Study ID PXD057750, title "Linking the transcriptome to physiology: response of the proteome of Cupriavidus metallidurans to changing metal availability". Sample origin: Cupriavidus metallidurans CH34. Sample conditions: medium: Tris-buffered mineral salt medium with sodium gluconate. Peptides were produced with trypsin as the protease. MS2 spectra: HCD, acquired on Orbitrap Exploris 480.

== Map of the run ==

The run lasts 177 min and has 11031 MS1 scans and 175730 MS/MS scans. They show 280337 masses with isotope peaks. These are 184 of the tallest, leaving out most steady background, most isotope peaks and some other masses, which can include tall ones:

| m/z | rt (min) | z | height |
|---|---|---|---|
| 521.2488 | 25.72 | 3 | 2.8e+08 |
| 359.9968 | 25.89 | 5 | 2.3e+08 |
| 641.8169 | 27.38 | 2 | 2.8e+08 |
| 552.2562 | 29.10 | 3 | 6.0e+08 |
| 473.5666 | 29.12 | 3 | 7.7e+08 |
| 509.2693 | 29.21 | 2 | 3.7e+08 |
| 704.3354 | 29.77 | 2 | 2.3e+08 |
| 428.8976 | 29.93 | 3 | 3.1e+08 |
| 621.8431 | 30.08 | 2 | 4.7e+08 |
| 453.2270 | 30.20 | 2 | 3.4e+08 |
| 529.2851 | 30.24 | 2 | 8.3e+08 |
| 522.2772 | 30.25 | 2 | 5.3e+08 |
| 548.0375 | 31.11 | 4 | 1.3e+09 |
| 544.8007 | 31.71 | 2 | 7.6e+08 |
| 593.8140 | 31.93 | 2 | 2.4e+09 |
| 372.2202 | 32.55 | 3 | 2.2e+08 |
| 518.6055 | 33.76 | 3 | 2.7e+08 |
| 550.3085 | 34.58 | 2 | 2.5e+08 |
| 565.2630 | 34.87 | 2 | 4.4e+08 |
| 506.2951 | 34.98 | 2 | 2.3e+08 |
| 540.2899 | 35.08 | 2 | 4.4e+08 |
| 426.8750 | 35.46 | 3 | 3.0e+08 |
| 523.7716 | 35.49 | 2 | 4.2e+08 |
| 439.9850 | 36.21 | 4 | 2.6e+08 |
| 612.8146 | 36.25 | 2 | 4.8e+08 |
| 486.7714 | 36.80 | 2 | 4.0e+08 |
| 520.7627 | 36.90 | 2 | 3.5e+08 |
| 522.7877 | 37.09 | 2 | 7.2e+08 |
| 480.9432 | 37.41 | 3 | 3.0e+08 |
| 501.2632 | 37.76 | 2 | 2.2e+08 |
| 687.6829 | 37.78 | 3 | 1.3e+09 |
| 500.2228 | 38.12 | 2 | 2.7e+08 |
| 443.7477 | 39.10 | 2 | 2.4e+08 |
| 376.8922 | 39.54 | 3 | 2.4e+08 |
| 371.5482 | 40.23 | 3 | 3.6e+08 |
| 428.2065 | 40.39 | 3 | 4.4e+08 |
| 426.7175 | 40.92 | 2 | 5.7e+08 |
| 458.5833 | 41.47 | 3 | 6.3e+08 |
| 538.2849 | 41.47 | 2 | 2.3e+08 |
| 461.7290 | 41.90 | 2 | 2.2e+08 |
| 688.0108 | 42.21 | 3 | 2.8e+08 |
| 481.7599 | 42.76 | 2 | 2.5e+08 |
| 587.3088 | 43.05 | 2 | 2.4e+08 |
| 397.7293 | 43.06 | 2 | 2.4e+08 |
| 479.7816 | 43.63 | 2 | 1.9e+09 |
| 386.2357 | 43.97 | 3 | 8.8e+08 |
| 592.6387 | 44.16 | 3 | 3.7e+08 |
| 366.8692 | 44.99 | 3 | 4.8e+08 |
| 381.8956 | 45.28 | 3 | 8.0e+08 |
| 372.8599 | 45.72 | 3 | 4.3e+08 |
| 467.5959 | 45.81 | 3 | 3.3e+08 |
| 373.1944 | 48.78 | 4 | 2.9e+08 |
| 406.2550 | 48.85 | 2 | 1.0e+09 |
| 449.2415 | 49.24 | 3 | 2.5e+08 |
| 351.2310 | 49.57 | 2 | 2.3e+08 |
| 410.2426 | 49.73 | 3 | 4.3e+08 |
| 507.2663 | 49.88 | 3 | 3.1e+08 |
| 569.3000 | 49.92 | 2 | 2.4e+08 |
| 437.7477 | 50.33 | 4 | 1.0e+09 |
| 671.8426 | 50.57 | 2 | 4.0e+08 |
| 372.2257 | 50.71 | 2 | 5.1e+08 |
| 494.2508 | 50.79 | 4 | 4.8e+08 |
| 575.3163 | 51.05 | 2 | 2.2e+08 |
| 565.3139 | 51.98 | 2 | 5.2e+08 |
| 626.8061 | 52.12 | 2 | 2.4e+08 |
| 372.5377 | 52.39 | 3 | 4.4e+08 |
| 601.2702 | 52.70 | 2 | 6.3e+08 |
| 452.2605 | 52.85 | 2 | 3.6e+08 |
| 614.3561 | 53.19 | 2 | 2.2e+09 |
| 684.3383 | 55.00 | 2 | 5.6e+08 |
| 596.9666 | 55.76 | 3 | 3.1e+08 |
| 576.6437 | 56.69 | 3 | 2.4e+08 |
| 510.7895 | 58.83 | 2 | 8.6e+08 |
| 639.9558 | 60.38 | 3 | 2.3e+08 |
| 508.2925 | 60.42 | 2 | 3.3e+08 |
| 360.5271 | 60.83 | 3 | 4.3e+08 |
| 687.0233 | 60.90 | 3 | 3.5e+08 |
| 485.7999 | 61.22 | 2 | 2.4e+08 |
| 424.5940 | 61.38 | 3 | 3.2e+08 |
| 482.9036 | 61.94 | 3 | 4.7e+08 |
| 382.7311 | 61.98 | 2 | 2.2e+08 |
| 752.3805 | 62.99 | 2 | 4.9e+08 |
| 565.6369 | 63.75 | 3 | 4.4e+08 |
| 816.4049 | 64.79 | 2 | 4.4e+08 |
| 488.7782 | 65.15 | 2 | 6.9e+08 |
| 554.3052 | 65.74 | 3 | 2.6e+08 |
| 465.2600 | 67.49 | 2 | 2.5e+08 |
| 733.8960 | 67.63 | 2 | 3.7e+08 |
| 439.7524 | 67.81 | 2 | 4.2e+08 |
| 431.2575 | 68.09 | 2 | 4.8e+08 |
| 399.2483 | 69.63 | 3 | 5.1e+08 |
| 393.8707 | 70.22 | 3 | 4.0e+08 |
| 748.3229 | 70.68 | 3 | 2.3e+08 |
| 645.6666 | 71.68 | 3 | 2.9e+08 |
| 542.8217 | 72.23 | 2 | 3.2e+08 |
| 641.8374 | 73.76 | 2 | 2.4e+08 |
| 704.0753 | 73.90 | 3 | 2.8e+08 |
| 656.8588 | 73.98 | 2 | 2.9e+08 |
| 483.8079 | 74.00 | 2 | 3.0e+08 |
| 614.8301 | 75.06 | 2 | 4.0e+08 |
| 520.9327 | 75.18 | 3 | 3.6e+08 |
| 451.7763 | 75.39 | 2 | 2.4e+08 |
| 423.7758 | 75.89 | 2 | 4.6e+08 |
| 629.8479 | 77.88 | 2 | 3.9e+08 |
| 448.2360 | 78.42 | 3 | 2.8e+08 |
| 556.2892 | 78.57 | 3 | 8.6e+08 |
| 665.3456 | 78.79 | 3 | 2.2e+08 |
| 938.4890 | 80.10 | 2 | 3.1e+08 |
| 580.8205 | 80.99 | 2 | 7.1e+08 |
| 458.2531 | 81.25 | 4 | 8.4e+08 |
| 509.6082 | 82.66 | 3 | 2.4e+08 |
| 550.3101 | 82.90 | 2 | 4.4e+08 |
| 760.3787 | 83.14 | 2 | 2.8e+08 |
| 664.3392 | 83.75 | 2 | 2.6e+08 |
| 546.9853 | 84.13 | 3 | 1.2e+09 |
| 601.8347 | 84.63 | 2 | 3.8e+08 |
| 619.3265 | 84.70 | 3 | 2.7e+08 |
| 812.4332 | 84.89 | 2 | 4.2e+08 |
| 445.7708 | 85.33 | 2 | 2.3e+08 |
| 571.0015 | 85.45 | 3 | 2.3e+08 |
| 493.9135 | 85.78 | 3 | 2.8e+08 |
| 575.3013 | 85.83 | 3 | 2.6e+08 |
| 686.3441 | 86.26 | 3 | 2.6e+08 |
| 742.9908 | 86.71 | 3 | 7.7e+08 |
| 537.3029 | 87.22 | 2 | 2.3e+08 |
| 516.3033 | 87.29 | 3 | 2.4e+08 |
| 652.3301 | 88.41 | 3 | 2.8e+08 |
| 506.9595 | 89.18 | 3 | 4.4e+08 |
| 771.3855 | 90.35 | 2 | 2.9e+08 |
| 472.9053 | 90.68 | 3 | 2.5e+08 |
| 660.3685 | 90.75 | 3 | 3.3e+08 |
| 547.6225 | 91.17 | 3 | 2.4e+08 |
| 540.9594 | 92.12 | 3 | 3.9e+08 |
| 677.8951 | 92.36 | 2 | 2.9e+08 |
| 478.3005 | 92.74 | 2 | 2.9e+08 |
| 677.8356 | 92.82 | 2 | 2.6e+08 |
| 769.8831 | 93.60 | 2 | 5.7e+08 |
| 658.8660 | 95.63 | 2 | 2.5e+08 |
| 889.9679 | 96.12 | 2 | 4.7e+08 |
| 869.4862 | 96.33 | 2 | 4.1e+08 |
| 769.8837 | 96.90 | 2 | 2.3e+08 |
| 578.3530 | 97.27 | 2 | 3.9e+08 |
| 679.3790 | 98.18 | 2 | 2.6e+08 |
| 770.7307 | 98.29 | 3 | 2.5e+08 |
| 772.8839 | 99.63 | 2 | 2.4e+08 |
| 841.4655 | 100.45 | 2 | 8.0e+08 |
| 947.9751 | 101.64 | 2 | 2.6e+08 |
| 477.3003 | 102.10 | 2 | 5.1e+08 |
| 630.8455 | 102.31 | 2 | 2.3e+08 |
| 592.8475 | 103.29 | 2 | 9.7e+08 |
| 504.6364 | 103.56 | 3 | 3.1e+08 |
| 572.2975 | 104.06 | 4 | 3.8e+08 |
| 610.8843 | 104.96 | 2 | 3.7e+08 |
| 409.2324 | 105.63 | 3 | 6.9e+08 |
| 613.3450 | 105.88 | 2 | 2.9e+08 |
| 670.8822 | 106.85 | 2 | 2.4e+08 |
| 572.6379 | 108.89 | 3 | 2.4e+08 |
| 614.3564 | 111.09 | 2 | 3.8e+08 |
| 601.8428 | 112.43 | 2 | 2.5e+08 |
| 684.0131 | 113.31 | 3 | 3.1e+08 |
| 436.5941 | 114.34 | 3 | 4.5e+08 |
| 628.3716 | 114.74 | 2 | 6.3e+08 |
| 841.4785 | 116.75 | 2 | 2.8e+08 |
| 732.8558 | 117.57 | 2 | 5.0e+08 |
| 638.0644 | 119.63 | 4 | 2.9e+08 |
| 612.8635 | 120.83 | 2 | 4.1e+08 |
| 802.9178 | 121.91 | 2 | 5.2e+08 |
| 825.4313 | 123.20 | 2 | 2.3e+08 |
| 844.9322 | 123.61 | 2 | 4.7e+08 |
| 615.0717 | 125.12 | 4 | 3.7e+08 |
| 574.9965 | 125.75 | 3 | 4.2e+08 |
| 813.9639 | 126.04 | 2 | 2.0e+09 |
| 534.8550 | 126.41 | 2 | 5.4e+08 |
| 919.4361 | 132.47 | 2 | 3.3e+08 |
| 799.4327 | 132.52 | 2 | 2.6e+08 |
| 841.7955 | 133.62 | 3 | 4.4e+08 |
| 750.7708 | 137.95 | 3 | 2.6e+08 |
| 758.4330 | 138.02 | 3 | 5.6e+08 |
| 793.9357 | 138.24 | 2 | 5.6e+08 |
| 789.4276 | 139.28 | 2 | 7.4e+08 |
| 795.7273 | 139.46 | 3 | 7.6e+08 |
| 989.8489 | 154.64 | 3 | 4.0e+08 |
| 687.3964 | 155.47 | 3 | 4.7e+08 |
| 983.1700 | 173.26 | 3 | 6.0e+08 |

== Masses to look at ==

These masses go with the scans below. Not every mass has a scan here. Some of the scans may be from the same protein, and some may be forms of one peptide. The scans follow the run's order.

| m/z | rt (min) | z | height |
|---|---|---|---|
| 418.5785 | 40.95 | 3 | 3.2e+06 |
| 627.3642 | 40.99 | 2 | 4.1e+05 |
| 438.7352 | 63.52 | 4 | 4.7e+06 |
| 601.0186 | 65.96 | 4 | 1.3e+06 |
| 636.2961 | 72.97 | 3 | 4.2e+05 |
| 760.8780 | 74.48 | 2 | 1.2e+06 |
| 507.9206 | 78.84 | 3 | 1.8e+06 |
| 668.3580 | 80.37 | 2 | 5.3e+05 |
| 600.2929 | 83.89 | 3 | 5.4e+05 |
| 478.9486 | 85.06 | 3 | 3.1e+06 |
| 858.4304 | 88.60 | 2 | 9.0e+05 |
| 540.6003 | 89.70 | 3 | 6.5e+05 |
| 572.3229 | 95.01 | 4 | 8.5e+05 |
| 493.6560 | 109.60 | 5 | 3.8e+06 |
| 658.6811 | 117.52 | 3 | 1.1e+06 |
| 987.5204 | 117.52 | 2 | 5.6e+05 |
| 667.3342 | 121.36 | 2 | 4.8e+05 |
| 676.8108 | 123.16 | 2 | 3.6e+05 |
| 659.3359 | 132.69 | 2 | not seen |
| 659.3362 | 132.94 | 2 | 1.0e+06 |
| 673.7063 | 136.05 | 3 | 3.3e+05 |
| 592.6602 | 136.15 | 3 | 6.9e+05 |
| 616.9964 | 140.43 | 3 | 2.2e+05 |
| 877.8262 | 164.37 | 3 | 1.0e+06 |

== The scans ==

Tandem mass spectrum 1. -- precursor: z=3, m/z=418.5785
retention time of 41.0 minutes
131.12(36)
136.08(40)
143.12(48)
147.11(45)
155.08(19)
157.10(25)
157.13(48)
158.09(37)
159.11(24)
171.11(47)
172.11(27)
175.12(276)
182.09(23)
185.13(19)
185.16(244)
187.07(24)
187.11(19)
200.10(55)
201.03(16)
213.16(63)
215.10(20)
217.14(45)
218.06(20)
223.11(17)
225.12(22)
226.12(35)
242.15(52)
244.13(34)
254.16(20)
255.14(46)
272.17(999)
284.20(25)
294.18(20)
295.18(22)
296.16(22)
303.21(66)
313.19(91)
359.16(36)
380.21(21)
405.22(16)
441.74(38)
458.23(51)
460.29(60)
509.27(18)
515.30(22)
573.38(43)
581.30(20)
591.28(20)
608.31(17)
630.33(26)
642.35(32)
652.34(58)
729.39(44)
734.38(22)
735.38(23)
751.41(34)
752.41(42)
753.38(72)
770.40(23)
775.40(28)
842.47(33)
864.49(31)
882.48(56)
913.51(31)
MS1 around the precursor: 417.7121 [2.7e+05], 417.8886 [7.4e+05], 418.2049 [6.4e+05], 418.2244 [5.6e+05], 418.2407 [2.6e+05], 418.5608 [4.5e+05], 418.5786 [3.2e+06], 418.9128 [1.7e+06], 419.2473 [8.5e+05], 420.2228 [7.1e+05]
Candidate: VLQAIVDKDPR [99%]
Source protein: Uncharacterized protein (Rmet_4345, Q1LF66)
Interpreted peaks: 175.12 (y1); 272.17 (y2); 515.30 (y4); 630.33 (y5); 729.39 (y6); 842.47 (y7); 913.51 (y8); 213.16 (b2); 158.09 (y1-NH3); 254.16 (y2-H2O); 255.14 (y2-NH3); 185.16 (a2); 157.13 (int(AI-CO)); 172.11 (int(QA-CO)); 185.13 (int(AI)); 187.11 (int(VD-CO)); 200.10 (int(QA)); 215.10 (int(VD)); 242.15 (int(LQ)); 244.13 (int(DK)); 284.20 (int(AIV)); 313.19 (int(LQA)); 359.16 (int(DKD)); 458.23 (int(VDKD))

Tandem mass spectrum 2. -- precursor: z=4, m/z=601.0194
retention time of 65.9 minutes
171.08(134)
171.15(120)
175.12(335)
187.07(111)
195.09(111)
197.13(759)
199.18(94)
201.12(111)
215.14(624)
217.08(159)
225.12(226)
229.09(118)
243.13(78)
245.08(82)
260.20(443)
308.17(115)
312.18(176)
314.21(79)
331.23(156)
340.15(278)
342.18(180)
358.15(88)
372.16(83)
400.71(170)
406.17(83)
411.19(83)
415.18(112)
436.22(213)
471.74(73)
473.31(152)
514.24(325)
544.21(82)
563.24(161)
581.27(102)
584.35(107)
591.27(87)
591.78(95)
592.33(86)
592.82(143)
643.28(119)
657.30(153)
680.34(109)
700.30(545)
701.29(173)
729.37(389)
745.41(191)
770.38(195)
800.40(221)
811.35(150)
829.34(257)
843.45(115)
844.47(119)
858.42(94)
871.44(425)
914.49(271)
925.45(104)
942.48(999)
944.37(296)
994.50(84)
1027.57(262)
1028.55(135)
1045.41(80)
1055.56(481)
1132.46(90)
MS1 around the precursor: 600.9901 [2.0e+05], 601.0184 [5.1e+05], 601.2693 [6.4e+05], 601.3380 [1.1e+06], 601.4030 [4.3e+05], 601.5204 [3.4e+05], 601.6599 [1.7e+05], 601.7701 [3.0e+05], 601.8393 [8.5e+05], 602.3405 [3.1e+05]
Candidate: EIDAYGHLLQESTDEGESDRH [90%]
Source protein: Uncharacterized protein (Rmet_4345, Q1LF66)
Interpreted peaks: 312.18 (y2); 514.24 (y4); 643.28 (y5); 700.30 (y6); 829.34 (y7); 415.18 (y7++); 944.37 (y8); 1045.41 (y9); 1132.46 (y10); 243.13 (b2); 406.17 (y7-H2O++); 225.12 (b2-H2O); 340.15 (b3-H2O); 411.19 (b4-H2O); 994.50 (b9-H2O); 215.14 (a2); 308.17 (int(GHL)); 358.15 (int(YGH))

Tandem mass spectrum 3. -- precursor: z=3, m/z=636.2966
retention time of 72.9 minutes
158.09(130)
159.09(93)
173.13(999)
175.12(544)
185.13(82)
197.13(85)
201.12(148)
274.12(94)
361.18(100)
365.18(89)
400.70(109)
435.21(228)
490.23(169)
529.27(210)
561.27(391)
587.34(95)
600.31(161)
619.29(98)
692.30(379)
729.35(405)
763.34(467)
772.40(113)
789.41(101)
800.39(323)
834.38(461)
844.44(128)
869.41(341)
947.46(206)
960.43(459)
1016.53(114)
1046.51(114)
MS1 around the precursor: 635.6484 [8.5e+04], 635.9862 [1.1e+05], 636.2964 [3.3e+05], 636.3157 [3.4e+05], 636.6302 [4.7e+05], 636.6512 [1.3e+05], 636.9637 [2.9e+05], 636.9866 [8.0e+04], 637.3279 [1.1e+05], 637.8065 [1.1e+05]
Candidate: RVTGDAEAC[Carbamidomethyl]LAAMAEADR [99%]
Source protein: Nucleoside 2-deoxyribosyltransferase (Rmet_0577, Q1LQW3)
Interpreted peaks: 175.12 (y1); 361.18 (y3); 490.23 (y4); 561.27 (y5); 692.30 (y6); 763.34 (y7); 834.38 (y8); 947.46 (y9); 529.27 (b5); 600.31 (b6); 729.35 (b7); 365.18 (b7++); 800.39 (b8); 400.70 (b8++); 960.43 (b9); 158.09 (y1-NH3); 772.40 (a8); 173.13 (int(VT-CO)); 185.13 (int(LA)); 201.12 (int(VT)); 274.12 (int(C[Carbamidomethyl]L))

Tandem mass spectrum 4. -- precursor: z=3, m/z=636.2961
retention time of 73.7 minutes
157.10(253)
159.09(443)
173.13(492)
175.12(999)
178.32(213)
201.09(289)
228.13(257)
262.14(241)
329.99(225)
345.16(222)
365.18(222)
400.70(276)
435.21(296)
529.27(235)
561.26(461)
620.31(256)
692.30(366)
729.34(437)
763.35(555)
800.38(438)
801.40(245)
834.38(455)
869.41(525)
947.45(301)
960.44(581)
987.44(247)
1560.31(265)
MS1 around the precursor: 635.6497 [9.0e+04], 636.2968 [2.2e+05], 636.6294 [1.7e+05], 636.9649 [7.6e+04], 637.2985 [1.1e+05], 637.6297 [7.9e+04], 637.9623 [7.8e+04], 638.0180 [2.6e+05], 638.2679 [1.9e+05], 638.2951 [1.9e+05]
Same precursor as scan 3. The peaks in common include scan 3's b8++, b9, y1, y5, y6, y7, y8 and y9.
Candidate: RVTGDAEAC[Carbamidomethyl]LAAMAEADR [99%]
Source protein: Nucleoside 2-deoxyribosyltransferase (Rmet_0577, Q1LQW3)
Interpreted peaks: 175.12 (y1); 561.26 (y5); 692.30 (y6); 763.35 (y7); 834.38 (y8); 947.45 (y9); 529.27 (b5); 729.34 (b7); 365.18 (b7++); 800.38 (b8); 400.70 (b8++); 960.44 (b9); 201.09 (int(AE)); 345.16 (int(AC[Carbamidomethyl]L))

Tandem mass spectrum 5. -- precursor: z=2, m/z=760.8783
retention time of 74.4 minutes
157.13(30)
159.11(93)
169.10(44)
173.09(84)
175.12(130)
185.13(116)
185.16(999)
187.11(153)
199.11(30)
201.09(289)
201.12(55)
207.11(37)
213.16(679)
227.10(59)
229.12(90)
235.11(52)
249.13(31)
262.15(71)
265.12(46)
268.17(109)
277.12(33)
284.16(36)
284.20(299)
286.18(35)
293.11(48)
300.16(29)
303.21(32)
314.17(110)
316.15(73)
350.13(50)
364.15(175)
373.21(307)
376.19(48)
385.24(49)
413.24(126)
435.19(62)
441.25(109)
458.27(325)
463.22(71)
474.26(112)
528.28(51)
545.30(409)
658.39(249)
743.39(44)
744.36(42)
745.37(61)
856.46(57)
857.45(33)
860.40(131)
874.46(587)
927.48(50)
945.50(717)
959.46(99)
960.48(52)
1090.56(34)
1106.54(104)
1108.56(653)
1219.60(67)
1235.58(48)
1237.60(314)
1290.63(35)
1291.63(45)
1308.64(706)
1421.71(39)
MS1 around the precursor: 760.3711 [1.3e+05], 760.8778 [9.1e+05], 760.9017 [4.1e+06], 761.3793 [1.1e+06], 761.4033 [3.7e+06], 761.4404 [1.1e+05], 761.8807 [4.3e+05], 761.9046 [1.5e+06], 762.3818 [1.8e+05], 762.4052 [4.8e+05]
Candidate: VSVEFVDGDVTPEK [90%]
Source protein: Uncharacterized protein (Rmet_4345, Q1LF66)
Interpreted peaks: 373.21 (y3); 474.26 (y4); 745.37 (y7); 860.40 (y8); 959.46 (y9); 1106.54 (y10); 1235.58 (y11); 187.11 (b2); 286.18 (b3); 169.10 (b2-H2O); 268.17 (b3-H2O); 159.11 (a2)
Probably co-isolated: VIAEYADTLSPVSR, 2+, precursor 760.90. Ions: 175.12 (y1); 213.16 (b2); 262.15 (y2); 284.20 (b3); 413.24 (b4); 458.27 (y4); 545.30 (y5); 658.39 (y6); 874.46 (y8); 945.50 (y9); 1108.56 (y10); 1237.60 (y11); 1308.64 (y12)

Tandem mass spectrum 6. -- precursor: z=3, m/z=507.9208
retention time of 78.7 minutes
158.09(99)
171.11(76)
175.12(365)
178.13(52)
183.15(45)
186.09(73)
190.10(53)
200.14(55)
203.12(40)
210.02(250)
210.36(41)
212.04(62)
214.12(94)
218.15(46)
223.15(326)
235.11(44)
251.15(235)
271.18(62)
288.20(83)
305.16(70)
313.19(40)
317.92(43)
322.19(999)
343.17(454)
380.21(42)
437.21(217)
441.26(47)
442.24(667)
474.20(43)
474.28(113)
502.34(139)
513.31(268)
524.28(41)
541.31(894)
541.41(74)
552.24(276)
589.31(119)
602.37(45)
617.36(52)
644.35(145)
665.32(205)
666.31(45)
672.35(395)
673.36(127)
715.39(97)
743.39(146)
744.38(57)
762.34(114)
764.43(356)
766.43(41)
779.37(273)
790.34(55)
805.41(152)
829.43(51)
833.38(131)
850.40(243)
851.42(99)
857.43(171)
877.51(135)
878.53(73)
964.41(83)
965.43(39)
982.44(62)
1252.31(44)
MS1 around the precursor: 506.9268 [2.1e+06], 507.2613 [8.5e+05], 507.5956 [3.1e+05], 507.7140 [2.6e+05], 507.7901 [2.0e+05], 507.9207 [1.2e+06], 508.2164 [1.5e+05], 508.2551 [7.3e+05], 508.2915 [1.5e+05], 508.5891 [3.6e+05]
Candidate: RADVVMANLDDFR [99%]
Source protein: Nucleoside 2-deoxyribosyltransferase (Rmet_0577, Q1LQW3)
Interpreted peaks: 175.12 (y1); 322.19 (y2); 437.21 (y3); 552.24 (y4); 665.32 (y5); 779.37 (y6); 850.40 (y7); 343.17 (b3); 442.24 (b4); 541.31 (b5); 672.35 (b6); 743.39 (b7); 857.43 (b8); 158.09 (y1-NH3); 305.16 (y2-NH3); 762.34 (y6-NH3); 833.38 (y7-NH3); 964.41 (y8-NH3); 524.28 (b5-NH3); 513.31 (a5); 644.35 (a6); 715.39 (a7); 829.43 (a8); 186.09 (int(AN))

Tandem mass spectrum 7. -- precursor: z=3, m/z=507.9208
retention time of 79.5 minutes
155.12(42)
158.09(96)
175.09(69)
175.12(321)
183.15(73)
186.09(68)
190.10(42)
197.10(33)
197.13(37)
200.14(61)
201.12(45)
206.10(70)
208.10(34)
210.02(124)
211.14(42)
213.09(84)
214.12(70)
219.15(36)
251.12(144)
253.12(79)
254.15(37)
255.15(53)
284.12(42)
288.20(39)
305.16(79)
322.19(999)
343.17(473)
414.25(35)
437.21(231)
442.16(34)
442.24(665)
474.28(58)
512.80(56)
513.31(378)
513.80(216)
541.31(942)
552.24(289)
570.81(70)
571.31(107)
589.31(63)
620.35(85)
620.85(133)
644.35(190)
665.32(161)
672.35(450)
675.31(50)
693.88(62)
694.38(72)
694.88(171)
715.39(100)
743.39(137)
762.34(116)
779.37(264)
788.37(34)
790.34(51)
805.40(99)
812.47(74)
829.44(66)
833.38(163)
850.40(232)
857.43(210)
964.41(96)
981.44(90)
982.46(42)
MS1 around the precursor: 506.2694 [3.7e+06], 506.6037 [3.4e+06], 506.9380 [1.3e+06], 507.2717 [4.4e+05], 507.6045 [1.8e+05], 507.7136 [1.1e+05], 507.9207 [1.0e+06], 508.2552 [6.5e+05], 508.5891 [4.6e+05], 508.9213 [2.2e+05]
The same precursor as scan 6. Recurring here: that scan's b8, y1, y2, y3, y4, y5, y6 and y7.
Candidate: RADVVMANLDDFR [99%]
Source protein: Nucleoside 2-deoxyribosyltransferase (Rmet_0577, Q1LQW3)
Interpreted peaks: 175.12 (y1); 322.19 (y2); 437.21 (y3); 552.24 (y4); 665.32 (y5); 779.37 (y6); 850.40 (y7); 981.44 (y8); 343.17 (b3); 442.24 (b4); 541.31 (b5); 672.35 (b6); 743.39 (b7); 857.43 (b8); 158.09 (y1-NH3); 305.16 (y2-NH3); 762.34 (y6-NH3); 833.38 (y7-NH3); 964.41 (y8-NH3); 414.25 (a4); 644.35 (a6); 715.39 (a7); 829.44 (a8); 186.09 (int(AN))

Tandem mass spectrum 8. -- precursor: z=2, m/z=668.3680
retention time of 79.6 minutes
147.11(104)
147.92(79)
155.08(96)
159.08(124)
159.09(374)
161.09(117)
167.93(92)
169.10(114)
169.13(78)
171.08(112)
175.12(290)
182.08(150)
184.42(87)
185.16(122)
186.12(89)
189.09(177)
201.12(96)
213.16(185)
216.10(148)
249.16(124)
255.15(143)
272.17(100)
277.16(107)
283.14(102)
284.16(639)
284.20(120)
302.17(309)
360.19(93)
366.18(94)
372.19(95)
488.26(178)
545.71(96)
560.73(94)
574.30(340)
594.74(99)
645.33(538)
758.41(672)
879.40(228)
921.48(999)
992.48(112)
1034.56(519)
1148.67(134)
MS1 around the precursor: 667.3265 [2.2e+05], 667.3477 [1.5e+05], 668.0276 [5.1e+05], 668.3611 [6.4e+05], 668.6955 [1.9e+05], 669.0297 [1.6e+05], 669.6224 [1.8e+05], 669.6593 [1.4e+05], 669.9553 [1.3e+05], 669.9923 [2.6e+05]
Candidate: TSILYLASQSPR [99%]
Source protein: dTTP/UTP pyrophosphatase (Rmet_0779, Q1LQB1)
Interpreted peaks: 175.12 (y1); 272.17 (y2); 574.30 (y5); 645.33 (y6); 758.41 (y7); 921.48 (y8); 1034.56 (y9); 189.09 (b2); 302.17 (b3); 255.15 (y2-NH3); 171.08 (b2-H2O); 284.16 (b3-H2O); 161.09 (a2); 159.08 (int(AS)); 201.12 (int(SI)); 216.10 (int(SQ)); 249.16 (int(LY-CO)); 277.16 (int(LY))

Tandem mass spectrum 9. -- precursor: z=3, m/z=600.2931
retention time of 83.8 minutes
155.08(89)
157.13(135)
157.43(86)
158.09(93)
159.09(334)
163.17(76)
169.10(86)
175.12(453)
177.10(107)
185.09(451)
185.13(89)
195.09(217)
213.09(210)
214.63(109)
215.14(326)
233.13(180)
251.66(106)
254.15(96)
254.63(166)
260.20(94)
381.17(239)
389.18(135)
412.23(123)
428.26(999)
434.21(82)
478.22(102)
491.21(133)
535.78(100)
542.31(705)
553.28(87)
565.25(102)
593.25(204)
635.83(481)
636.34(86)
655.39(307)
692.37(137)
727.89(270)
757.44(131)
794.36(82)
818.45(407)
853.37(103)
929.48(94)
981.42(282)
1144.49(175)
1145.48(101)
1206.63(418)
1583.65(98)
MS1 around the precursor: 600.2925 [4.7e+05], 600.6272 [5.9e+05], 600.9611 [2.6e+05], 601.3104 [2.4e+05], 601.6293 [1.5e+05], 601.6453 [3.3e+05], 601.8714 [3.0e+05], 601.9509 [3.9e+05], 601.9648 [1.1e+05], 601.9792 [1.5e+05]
Candidate: DPWGHPYQYLNPGVR [99%]
Source protein: Type II secretion system core protein G (gspG, Q1LHX0)
Interpreted peaks: 175.12 (y1); 428.26 (y4); 214.63 (y4++); 542.31 (y5); 655.39 (y6); 818.45 (y7); 1206.63 (y10); 213.09 (b2); 593.25 (b5); 853.37 (b7); 981.42 (b8); 491.21 (b8++); 1144.49 (b9); 158.09 (y1-NH3); 929.48 (y8-NH3); 185.09 (a2); 565.25 (a5); 155.08 (int(PG)); 195.09 (int(GH)); 254.15 (int(PGV)); 381.17 (int(WGH)); 389.18 (int(PYQ)); 159.09 (imm W)

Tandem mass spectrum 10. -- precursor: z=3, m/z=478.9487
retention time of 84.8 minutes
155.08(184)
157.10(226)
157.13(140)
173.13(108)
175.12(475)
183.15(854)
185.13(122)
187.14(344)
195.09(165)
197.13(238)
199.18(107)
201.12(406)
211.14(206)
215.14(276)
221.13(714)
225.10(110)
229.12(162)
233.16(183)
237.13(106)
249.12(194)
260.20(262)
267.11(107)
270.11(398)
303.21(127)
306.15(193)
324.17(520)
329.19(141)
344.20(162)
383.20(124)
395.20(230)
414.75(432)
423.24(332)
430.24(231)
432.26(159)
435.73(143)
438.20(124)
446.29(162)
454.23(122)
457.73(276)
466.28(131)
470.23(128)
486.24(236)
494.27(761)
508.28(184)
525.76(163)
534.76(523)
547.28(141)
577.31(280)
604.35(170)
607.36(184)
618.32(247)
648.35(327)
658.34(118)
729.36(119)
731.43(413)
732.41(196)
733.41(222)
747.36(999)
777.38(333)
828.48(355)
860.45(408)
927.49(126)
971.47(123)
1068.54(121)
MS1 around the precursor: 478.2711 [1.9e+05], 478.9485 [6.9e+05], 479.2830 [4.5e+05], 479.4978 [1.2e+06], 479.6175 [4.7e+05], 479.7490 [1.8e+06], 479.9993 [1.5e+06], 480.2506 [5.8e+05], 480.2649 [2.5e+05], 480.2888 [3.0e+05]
Candidate: VSHVAIPGDLSVLK [99%]
Source protein: Uncharacterized protein (Rmet_4345, Q1LF66)
Interpreted peaks: 260.20 (y2); 446.29 (y4); 731.43 (y7); 828.48 (y8); 414.75 (y8++); 324.17 (b3); 494.27 (b5); 607.36 (b6); 215.14 (y4-NH3++); 329.19 (y6-NH3++); 270.11 (int(PGD)); 395.20 (int(SHVA)); 470.23 (int(PGDLS))

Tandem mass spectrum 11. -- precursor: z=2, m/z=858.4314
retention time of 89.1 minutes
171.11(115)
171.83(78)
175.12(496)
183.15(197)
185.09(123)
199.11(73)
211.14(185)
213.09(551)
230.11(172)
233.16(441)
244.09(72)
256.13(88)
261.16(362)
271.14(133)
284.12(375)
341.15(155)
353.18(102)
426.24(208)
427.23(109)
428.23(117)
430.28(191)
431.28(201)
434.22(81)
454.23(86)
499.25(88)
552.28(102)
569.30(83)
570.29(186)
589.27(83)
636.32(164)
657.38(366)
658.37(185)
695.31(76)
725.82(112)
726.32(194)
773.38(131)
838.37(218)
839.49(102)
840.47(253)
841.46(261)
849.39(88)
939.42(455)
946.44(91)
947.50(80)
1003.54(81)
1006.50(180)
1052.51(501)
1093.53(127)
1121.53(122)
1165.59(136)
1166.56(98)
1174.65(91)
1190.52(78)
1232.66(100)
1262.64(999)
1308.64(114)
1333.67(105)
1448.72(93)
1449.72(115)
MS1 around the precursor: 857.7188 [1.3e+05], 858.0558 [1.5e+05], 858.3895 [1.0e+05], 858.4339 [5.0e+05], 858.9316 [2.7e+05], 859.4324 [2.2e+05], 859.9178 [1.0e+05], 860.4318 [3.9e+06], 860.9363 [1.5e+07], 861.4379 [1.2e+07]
Candidate: GLPDAPILTSDTTVC[Carbamidomethyl]R [99%]
Source protein: dTTP/UTP pyrophosphatase (Rmet_0779, Q1LQB1)
Interpreted peaks: 175.12 (y1); 434.22 (y3); 636.32 (y5); 838.37 (y7); 939.42 (y8); 1052.51 (y9); 1165.59 (y10); 1262.64 (y11); 1333.67 (y12); 1448.72 (y13); 773.38 (y14++); 171.11 (b2); 454.23 (b5); 426.24 (a5); 284.12 (int(PDA)); 1449.72 (y13 isotope)

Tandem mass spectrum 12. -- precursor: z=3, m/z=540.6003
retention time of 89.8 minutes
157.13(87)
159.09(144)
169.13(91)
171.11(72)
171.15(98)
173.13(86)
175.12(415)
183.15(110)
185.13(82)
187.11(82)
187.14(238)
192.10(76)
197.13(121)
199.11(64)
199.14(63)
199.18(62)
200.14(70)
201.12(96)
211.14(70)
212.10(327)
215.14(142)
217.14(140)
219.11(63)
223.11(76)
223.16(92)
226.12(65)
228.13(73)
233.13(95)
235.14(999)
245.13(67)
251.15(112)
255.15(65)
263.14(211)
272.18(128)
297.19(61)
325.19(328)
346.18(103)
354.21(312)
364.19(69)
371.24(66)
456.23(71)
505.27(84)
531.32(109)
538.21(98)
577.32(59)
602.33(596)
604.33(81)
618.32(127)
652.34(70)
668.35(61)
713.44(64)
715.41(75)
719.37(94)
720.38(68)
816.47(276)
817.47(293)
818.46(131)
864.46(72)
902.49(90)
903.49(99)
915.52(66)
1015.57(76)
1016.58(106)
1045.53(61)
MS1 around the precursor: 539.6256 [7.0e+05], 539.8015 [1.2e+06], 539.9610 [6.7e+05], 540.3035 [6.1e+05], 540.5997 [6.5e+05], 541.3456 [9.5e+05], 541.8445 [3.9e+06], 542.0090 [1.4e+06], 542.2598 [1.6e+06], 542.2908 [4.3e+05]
Candidate: unknown

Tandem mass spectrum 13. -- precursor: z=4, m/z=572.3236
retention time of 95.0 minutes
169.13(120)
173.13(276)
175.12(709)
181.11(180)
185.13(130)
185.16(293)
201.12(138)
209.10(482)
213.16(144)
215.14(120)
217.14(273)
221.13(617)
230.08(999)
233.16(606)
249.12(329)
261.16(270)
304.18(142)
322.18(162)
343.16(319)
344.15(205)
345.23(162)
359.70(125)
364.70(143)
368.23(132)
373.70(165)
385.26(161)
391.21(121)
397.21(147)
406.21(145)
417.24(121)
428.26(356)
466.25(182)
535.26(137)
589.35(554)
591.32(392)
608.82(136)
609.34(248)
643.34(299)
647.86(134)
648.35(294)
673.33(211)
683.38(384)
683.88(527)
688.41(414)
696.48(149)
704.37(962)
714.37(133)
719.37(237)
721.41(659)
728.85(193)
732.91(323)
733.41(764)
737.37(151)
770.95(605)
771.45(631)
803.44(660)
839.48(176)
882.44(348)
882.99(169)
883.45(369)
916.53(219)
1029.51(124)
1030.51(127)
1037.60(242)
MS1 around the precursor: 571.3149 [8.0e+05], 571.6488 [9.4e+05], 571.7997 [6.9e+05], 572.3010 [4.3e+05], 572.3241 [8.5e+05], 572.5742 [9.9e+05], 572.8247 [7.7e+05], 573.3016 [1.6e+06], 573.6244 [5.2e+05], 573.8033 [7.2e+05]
Candidate: HALSISHVTFRPILAPEIER [99%]
Source protein: dTTP/UTP pyrophosphatase (Rmet_0779, Q1LQB1)
Interpreted peaks: 175.12 (y1); 417.24 (y3); 643.34 (y5); 322.18 (y5++); 714.37 (y6); 1037.60 (y9); 721.41 (y12++); 770.95 (y13++); 839.48 (y14++); 882.99 (y15++); 209.10 (b2); 609.34 (b6); 373.70 (b7++); 304.18 (b3-H2O); 391.21 (b4-H2O); 591.32 (b6-H2O); 364.70 (b7-H2O++); 181.11 (a2); 771.45 (y13++ isotope)
Probably co-isolated: IFYALEAMGK, 2+, precursor 571.80. Ions: 261.16 (b2); 406.21 (y4); 719.37 (y7); 882.44 (y8); 1029.51 (y9)

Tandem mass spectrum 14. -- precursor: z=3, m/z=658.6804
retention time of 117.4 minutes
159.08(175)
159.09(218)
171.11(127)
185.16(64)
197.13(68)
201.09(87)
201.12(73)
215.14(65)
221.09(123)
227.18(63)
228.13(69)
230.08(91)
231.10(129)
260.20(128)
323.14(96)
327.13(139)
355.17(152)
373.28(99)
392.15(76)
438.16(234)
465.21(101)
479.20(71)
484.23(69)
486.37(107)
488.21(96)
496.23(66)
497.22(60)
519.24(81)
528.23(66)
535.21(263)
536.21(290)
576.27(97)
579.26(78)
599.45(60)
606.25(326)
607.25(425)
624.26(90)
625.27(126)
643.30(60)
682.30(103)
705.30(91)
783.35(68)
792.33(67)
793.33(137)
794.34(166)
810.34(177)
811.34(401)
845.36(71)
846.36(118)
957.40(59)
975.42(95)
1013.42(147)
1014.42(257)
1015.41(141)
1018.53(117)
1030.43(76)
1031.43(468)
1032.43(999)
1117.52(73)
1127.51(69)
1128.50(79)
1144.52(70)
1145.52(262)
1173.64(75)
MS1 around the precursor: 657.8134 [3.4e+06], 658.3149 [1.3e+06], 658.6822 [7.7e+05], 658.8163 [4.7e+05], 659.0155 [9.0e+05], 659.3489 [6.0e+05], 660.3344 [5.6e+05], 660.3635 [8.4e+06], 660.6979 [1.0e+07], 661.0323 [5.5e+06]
Candidate: SALTEVAEGTGDDEILLIK [90%]
Source protein: Uncharacterized protein (Rmet_4345, Q1LF66)
Interpreted peaks: 260.20 (y2); 373.28 (y3); 486.37 (y4); 599.45 (y5); 1173.64 (y11); 159.08 (b2)

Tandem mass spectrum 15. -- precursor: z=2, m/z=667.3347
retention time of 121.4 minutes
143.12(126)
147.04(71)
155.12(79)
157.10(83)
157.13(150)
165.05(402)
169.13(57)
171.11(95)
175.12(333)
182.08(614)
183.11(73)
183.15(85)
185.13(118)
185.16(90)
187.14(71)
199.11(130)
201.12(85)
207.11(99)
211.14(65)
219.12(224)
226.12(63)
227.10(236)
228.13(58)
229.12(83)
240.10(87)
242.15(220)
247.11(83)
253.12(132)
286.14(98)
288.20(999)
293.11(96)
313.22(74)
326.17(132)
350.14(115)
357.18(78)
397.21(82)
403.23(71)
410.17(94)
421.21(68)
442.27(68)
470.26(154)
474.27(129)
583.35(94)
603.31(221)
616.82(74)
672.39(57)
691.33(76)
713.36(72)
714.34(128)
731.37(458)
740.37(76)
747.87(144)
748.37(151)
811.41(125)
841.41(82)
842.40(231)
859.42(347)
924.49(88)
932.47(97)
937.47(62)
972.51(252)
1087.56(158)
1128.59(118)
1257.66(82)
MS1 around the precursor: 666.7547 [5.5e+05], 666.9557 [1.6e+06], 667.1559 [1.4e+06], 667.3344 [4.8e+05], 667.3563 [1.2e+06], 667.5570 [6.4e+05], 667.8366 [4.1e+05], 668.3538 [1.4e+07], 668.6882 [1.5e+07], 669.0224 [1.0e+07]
Candidate: M[Oxidation]VYLAGFDVFR [90%]
Source protein: Nucleoside 2-deoxyribosyltransferase (Rmet_0577, Q1LQW3)
Interpreted peaks: 175.12 (y1); 740.37 (y6); 811.41 (y7); 924.49 (y8); 1087.56 (y9); 247.11 (b2); 410.17 (b3); 397.21 (y7-H2O++); 183.11 (b2-CH4SO); 219.12 (a2)

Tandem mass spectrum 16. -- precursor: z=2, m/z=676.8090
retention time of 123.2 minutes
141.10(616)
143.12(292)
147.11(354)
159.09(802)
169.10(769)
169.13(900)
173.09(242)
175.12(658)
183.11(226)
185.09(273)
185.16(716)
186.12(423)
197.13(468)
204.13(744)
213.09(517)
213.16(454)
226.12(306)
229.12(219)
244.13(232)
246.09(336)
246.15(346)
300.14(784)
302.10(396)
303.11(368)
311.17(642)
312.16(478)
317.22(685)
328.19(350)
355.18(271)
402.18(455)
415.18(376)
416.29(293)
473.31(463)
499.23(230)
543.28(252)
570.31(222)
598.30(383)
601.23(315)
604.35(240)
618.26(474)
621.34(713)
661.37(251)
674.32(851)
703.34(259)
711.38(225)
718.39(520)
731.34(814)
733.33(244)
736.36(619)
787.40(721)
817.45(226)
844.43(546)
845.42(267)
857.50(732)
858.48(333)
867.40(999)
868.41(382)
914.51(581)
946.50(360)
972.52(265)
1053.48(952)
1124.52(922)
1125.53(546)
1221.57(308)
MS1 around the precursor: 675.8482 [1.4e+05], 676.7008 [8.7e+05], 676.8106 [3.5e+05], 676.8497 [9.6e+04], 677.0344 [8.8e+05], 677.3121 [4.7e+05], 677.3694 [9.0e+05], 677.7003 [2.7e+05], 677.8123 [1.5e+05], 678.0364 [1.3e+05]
Candidate: MPAWMDAFVER [99%]
Source protein: Dehydrogenase/oxygenase subunit (Flavoprotein) (Rmet_3319, Q1LI35)
Interpreted peaks: 175.12 (y1); 621.34 (y5); 311.17 (y5++); 736.36 (y6); 867.40 (y7); 1053.48 (y8); 1124.52 (y9); 1221.57 (y10); 300.14 (b3); 355.18 (int(PAW)); 159.09 (imm W)

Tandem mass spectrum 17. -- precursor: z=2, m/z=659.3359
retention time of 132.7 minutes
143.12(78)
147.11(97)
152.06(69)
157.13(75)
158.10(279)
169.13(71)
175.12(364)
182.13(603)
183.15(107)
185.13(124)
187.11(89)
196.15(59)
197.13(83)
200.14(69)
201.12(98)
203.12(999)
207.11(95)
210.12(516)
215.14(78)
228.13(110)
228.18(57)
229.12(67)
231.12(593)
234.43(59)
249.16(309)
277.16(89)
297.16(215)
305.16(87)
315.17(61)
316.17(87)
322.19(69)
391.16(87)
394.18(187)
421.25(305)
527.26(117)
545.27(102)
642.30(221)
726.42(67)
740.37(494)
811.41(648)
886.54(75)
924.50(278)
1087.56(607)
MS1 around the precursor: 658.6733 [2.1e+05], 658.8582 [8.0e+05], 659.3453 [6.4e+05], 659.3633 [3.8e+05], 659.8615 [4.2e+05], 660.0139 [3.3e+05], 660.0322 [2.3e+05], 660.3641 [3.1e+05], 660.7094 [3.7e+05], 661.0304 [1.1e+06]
Compared with scan 15, this peptide measures about 16.00 Da lighter. Recurring here: scan 15's y1, y6, y7, y8 and y9. Moved by the same mass: that scan's b2 to 231.12, b3 to 394.18.
Candidate: MVYLAGFDVFR [99%]
Source protein: Nucleoside 2-deoxyribosyltransferase (Rmet_0577, Q1LQW3)
Interpreted peaks: 175.12 (y1); 322.19 (y2); 421.25 (y3); 740.37 (y6); 811.41 (y7); 924.50 (y8); 1087.56 (y9); 231.12 (b2); 394.18 (b3); 305.16 (y2-NH3); 203.12 (a2); 157.13 (int(LA-CO)); 185.13 (int(LA)); 249.16 (int(YL-CO)); 277.16 (int(YL))

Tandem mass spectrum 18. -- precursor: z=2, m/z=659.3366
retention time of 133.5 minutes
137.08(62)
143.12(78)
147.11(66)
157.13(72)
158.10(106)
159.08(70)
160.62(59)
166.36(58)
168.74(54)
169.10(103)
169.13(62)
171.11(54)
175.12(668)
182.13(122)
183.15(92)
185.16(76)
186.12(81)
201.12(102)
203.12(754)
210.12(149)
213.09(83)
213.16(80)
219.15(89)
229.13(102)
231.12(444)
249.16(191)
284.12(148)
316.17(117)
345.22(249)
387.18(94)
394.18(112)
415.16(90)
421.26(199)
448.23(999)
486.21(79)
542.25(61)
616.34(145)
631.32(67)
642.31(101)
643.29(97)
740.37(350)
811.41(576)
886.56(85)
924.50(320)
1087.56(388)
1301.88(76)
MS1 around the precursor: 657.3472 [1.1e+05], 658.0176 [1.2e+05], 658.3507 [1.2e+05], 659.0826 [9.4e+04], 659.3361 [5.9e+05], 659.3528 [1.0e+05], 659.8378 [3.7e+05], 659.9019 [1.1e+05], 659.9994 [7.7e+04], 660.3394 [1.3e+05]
The same precursor as scan 17. The peaks in common include scan 17's b2, b3, y1, y3, y6, y7, y8 and y9.
Candidate: MVYLAGFDVFR [99%]
Source protein: Nucleoside 2-deoxyribosyltransferase (Rmet_0577, Q1LQW3)
Interpreted peaks: 175.12 (y1); 421.26 (y3); 740.37 (y6); 811.41 (y7); 924.50 (y8); 1087.56 (y9); 231.12 (b2); 394.18 (b3); 203.12 (a2)

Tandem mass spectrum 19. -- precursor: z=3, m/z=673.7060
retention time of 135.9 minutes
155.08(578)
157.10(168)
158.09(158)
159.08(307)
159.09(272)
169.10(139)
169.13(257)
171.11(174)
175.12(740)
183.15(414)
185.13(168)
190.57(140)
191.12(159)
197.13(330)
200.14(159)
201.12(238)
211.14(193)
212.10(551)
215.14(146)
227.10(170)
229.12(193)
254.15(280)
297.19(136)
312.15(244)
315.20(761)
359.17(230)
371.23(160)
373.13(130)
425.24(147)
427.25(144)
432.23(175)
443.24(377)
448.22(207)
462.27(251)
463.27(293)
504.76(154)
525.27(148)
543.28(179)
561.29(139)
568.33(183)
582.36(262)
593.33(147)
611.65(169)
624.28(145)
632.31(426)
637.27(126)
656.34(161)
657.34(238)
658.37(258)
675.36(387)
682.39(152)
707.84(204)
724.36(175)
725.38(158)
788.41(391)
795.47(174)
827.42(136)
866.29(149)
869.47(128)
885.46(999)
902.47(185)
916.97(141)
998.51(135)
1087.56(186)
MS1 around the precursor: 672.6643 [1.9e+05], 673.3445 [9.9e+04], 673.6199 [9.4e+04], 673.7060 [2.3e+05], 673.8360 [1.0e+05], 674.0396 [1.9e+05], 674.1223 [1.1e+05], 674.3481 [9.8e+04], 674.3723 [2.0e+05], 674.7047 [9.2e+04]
Candidate: VGAGGLLIGGPLEPGVAEAWR [90%]
Source protein: Flagella synthesis protein FlgN (flgN, Q1LGX3)
Interpreted peaks: 175.12 (y1); 432.23 (y3); 561.29 (y4); 632.31 (y5); 788.41 (y7); 885.46 (y8); 443.24 (y8++); 157.10 (b2); 795.47 (b10); 158.09 (y1-NH3); 200.14 (a3); 212.10 (int(GGP)); 254.15 (int(PGV)); 525.27 (int(PGVAEA)); 593.33 (int(PLEPGV)); 159.09 (imm W)

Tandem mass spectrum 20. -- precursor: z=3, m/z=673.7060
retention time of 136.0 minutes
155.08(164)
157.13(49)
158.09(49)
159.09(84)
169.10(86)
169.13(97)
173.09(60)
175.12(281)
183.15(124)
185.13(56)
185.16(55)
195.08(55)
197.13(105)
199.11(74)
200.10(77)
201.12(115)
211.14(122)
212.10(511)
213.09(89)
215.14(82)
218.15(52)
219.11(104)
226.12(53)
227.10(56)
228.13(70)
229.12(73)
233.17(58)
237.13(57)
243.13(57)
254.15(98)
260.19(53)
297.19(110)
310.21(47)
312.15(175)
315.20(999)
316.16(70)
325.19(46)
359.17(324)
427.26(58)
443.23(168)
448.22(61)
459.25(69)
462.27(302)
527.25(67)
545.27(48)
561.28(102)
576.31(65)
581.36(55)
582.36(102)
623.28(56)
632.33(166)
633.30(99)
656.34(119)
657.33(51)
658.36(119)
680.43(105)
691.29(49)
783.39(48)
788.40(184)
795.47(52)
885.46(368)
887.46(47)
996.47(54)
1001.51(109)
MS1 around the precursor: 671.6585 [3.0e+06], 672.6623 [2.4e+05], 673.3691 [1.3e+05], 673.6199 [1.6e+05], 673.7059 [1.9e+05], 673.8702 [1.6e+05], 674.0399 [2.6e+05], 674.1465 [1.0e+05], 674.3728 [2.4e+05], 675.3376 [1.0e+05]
Same precursor as scan 19 and at about the same time. The peaks in common include scan 19's b10, y1, y4, y5, y7, y8 and y8++.
Candidate: VGAGGLLIGGPLEPGVAEAWR [90%]
Source protein: Flagella synthesis protein FlgN (flgN, Q1LGX3)
Interpreted peaks: 175.12 (y1); 561.28 (y4); 632.33 (y5); 788.40 (y7); 885.46 (y8); 443.23 (y8++); 228.13 (b3); 795.47 (b10); 158.09 (y1-NH3); 212.10 (int(GGP)); 254.15 (int(PGV)); 325.19 (int(IGGP)); 159.09 (imm W)

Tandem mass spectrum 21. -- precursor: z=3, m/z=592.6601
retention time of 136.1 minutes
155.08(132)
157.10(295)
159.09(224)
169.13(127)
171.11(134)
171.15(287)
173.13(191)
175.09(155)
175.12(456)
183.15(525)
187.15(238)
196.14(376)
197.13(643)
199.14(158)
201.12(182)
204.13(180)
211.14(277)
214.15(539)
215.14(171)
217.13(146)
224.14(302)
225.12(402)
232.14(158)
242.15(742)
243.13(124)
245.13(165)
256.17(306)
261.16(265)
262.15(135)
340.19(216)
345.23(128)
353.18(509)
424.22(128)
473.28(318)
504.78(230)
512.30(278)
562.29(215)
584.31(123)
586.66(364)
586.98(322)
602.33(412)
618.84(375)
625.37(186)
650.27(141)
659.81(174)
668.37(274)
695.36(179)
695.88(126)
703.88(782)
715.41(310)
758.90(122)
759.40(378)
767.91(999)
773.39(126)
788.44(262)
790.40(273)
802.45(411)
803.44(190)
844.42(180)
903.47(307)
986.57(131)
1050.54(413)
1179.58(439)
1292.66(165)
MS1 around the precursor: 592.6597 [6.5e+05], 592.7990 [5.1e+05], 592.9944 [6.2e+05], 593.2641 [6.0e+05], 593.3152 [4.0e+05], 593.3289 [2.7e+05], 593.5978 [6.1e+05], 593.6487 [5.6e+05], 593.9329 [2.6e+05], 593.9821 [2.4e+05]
Candidate: unidentified
Several fragments fit a peptide of similar m/z: LQFPLEFDYIHLSR, 3+, precursor 593.32. Ions: 175.12 (y1); 242.15 (b2); 512.30 (y4); 625.37 (y5); 788.44 (y6); 903.47 (y7); 1050.54 (y8); 1179.58 (y9); 1292.66 (y10)

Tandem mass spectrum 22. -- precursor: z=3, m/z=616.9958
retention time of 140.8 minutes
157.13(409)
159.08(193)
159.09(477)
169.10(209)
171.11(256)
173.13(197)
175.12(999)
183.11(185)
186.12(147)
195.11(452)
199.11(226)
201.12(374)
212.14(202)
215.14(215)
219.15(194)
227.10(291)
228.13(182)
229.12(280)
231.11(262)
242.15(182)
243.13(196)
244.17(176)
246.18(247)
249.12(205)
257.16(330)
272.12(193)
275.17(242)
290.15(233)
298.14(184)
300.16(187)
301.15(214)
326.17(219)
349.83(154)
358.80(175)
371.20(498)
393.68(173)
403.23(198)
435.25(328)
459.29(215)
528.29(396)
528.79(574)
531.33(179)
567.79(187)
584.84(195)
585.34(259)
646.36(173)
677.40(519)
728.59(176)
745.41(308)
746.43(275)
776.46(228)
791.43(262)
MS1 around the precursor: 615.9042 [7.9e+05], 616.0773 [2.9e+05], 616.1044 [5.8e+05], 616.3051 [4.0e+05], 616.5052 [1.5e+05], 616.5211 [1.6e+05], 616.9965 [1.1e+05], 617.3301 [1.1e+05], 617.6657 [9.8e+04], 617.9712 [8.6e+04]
Candidate: unknown

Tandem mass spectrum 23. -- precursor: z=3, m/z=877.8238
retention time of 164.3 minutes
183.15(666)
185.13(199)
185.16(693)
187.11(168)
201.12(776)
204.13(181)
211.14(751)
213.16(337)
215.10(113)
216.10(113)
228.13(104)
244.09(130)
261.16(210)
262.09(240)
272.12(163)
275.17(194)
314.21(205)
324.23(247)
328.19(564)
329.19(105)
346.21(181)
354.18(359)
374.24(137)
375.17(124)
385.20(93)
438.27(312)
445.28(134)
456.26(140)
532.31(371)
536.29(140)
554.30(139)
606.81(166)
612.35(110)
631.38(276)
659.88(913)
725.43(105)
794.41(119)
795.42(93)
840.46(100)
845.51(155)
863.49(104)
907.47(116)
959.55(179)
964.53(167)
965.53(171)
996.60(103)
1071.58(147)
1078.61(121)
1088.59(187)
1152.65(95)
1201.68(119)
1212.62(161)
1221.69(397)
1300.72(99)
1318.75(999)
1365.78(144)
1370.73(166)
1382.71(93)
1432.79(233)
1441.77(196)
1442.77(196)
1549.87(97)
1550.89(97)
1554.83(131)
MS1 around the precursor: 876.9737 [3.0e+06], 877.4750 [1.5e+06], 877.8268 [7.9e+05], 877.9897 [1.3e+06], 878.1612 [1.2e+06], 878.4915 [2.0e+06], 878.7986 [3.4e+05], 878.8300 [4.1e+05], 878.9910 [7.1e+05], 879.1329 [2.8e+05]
Candidate: IVDVGLNELEALTLDHDLVLLAAGK [90%]
Source protein: Dehydrogenase/oxygenase subunit (Flavoprotein) (Rmet_3319, Q1LI35)
Interpreted peaks: 204.13 (y2); 275.17 (y3); 346.21 (y4); 1365.78 (y13); 1152.65 (y22++); 213.16 (b2); 328.19 (b3); 840.46 (b8); 187.11 (y2-NH3); 329.19 (y4-NH3); 185.16 (a2)

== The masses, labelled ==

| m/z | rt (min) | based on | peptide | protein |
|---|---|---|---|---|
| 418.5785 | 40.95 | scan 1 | VLQAIVDKDPR | Uncharacterized protein (Q1LF66) |
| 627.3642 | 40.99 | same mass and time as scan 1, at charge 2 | VLQAIVDKDPR | Uncharacterized protein (Q1LF66) |
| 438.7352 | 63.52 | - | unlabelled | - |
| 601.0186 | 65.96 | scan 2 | EIDAYGHLLQESTDEGESDRH | Uncharacterized protein (Q1LF66) |
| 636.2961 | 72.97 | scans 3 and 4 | RVTGDAEAC[Carbamidomethyl]LAAMAEADR | Nucleoside 2-deoxyribosyltransferase (Q1LQW3) |
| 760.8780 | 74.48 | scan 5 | VSVEFVDGDVTPEK | Uncharacterized protein (Q1LF66) |
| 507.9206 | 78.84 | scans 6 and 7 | RADVVMANLDDFR | Nucleoside 2-deoxyribosyltransferase (Q1LQW3) |
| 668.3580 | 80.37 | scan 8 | TSILYLASQSPR | Rmet_0779 |
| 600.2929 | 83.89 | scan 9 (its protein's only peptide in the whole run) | DPWGHPYQYLNPGVR | gspG (rests on one peptide) |
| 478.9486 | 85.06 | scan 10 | VSHVAIPGDLSVLK | Uncharacterized protein (Q1LF66) |
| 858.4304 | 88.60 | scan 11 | GLPDAPILTSDTTVC[Carbamidomethyl]R | Rmet_0779 |
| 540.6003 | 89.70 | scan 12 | unlabelled | - |
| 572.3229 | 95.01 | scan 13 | HALSISHVTFRPILAPEIER | Rmet_0779 |
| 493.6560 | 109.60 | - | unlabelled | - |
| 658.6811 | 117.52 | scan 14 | SALTEVAEGTGDDEILLIK | Uncharacterized protein (Q1LF66) |
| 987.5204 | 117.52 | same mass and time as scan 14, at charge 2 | SALTEVAEGTGDDEILLIK | Uncharacterized protein (Q1LF66) |
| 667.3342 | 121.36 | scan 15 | M[Oxidation]VYLAGFDVFR | Nucleoside 2-deoxyribosyltransferase (Q1LQW3) |
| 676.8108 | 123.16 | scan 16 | MPAWMDAFVER | Dehydrogenase/oxygenase subunit (Flavoprotein) (Q1LI35) |
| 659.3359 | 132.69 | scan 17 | MVYLAGFDVFR | Nucleoside 2-deoxyribosyltransferase (Q1LQW3) |
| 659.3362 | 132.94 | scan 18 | MVYLAGFDVFR | Nucleoside 2-deoxyribosyltransferase (Q1LQW3) |
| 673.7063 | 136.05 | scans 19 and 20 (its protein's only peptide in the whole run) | VGAGGLLIGGPLEPGVAEAWR | flgN (rests on one peptide) |
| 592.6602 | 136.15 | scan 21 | unlabelled | - |
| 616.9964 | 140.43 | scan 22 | unlabelled | - |
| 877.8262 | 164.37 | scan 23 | IVDVGLNELEALTLDHDLVLLAAGK | Dehydrogenase/oxygenase subunit (Flavoprotein) (Q1LI35) |

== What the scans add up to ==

- Scans 1, 2, 5, 10 and 14: 5 peptides of Uncharacterized protein (Rmet_4345, Q1LF66). These scans cover residues 8-21, 28-46, 65-75, 79-92 and 103-123 of its 123 residues.
- Scans 3, 4, 6, 7, 15, 17 and 18: 3 peptides of Nucleoside 2-deoxyribosyltransferase (Rmet_0577, Q1LQW3). These scans cover residues 3-13, 65-77 and 149-166 of its 173 residues.
- Scans 8, 11 and 13: 3 peptides of dTTP/UTP pyrophosphatase (Rmet_0779, Q1LQB1). These scans cover residues 2-13, 71-86 and 128-147 of its 200 residues.
- Scans 16 and 23: 2 peptides of Dehydrogenase/oxygenase subunit (Flavoprotein) (Rmet_3319, Q1LI35). These scans cover residues 110-120 and 126-150 of its 413 residues.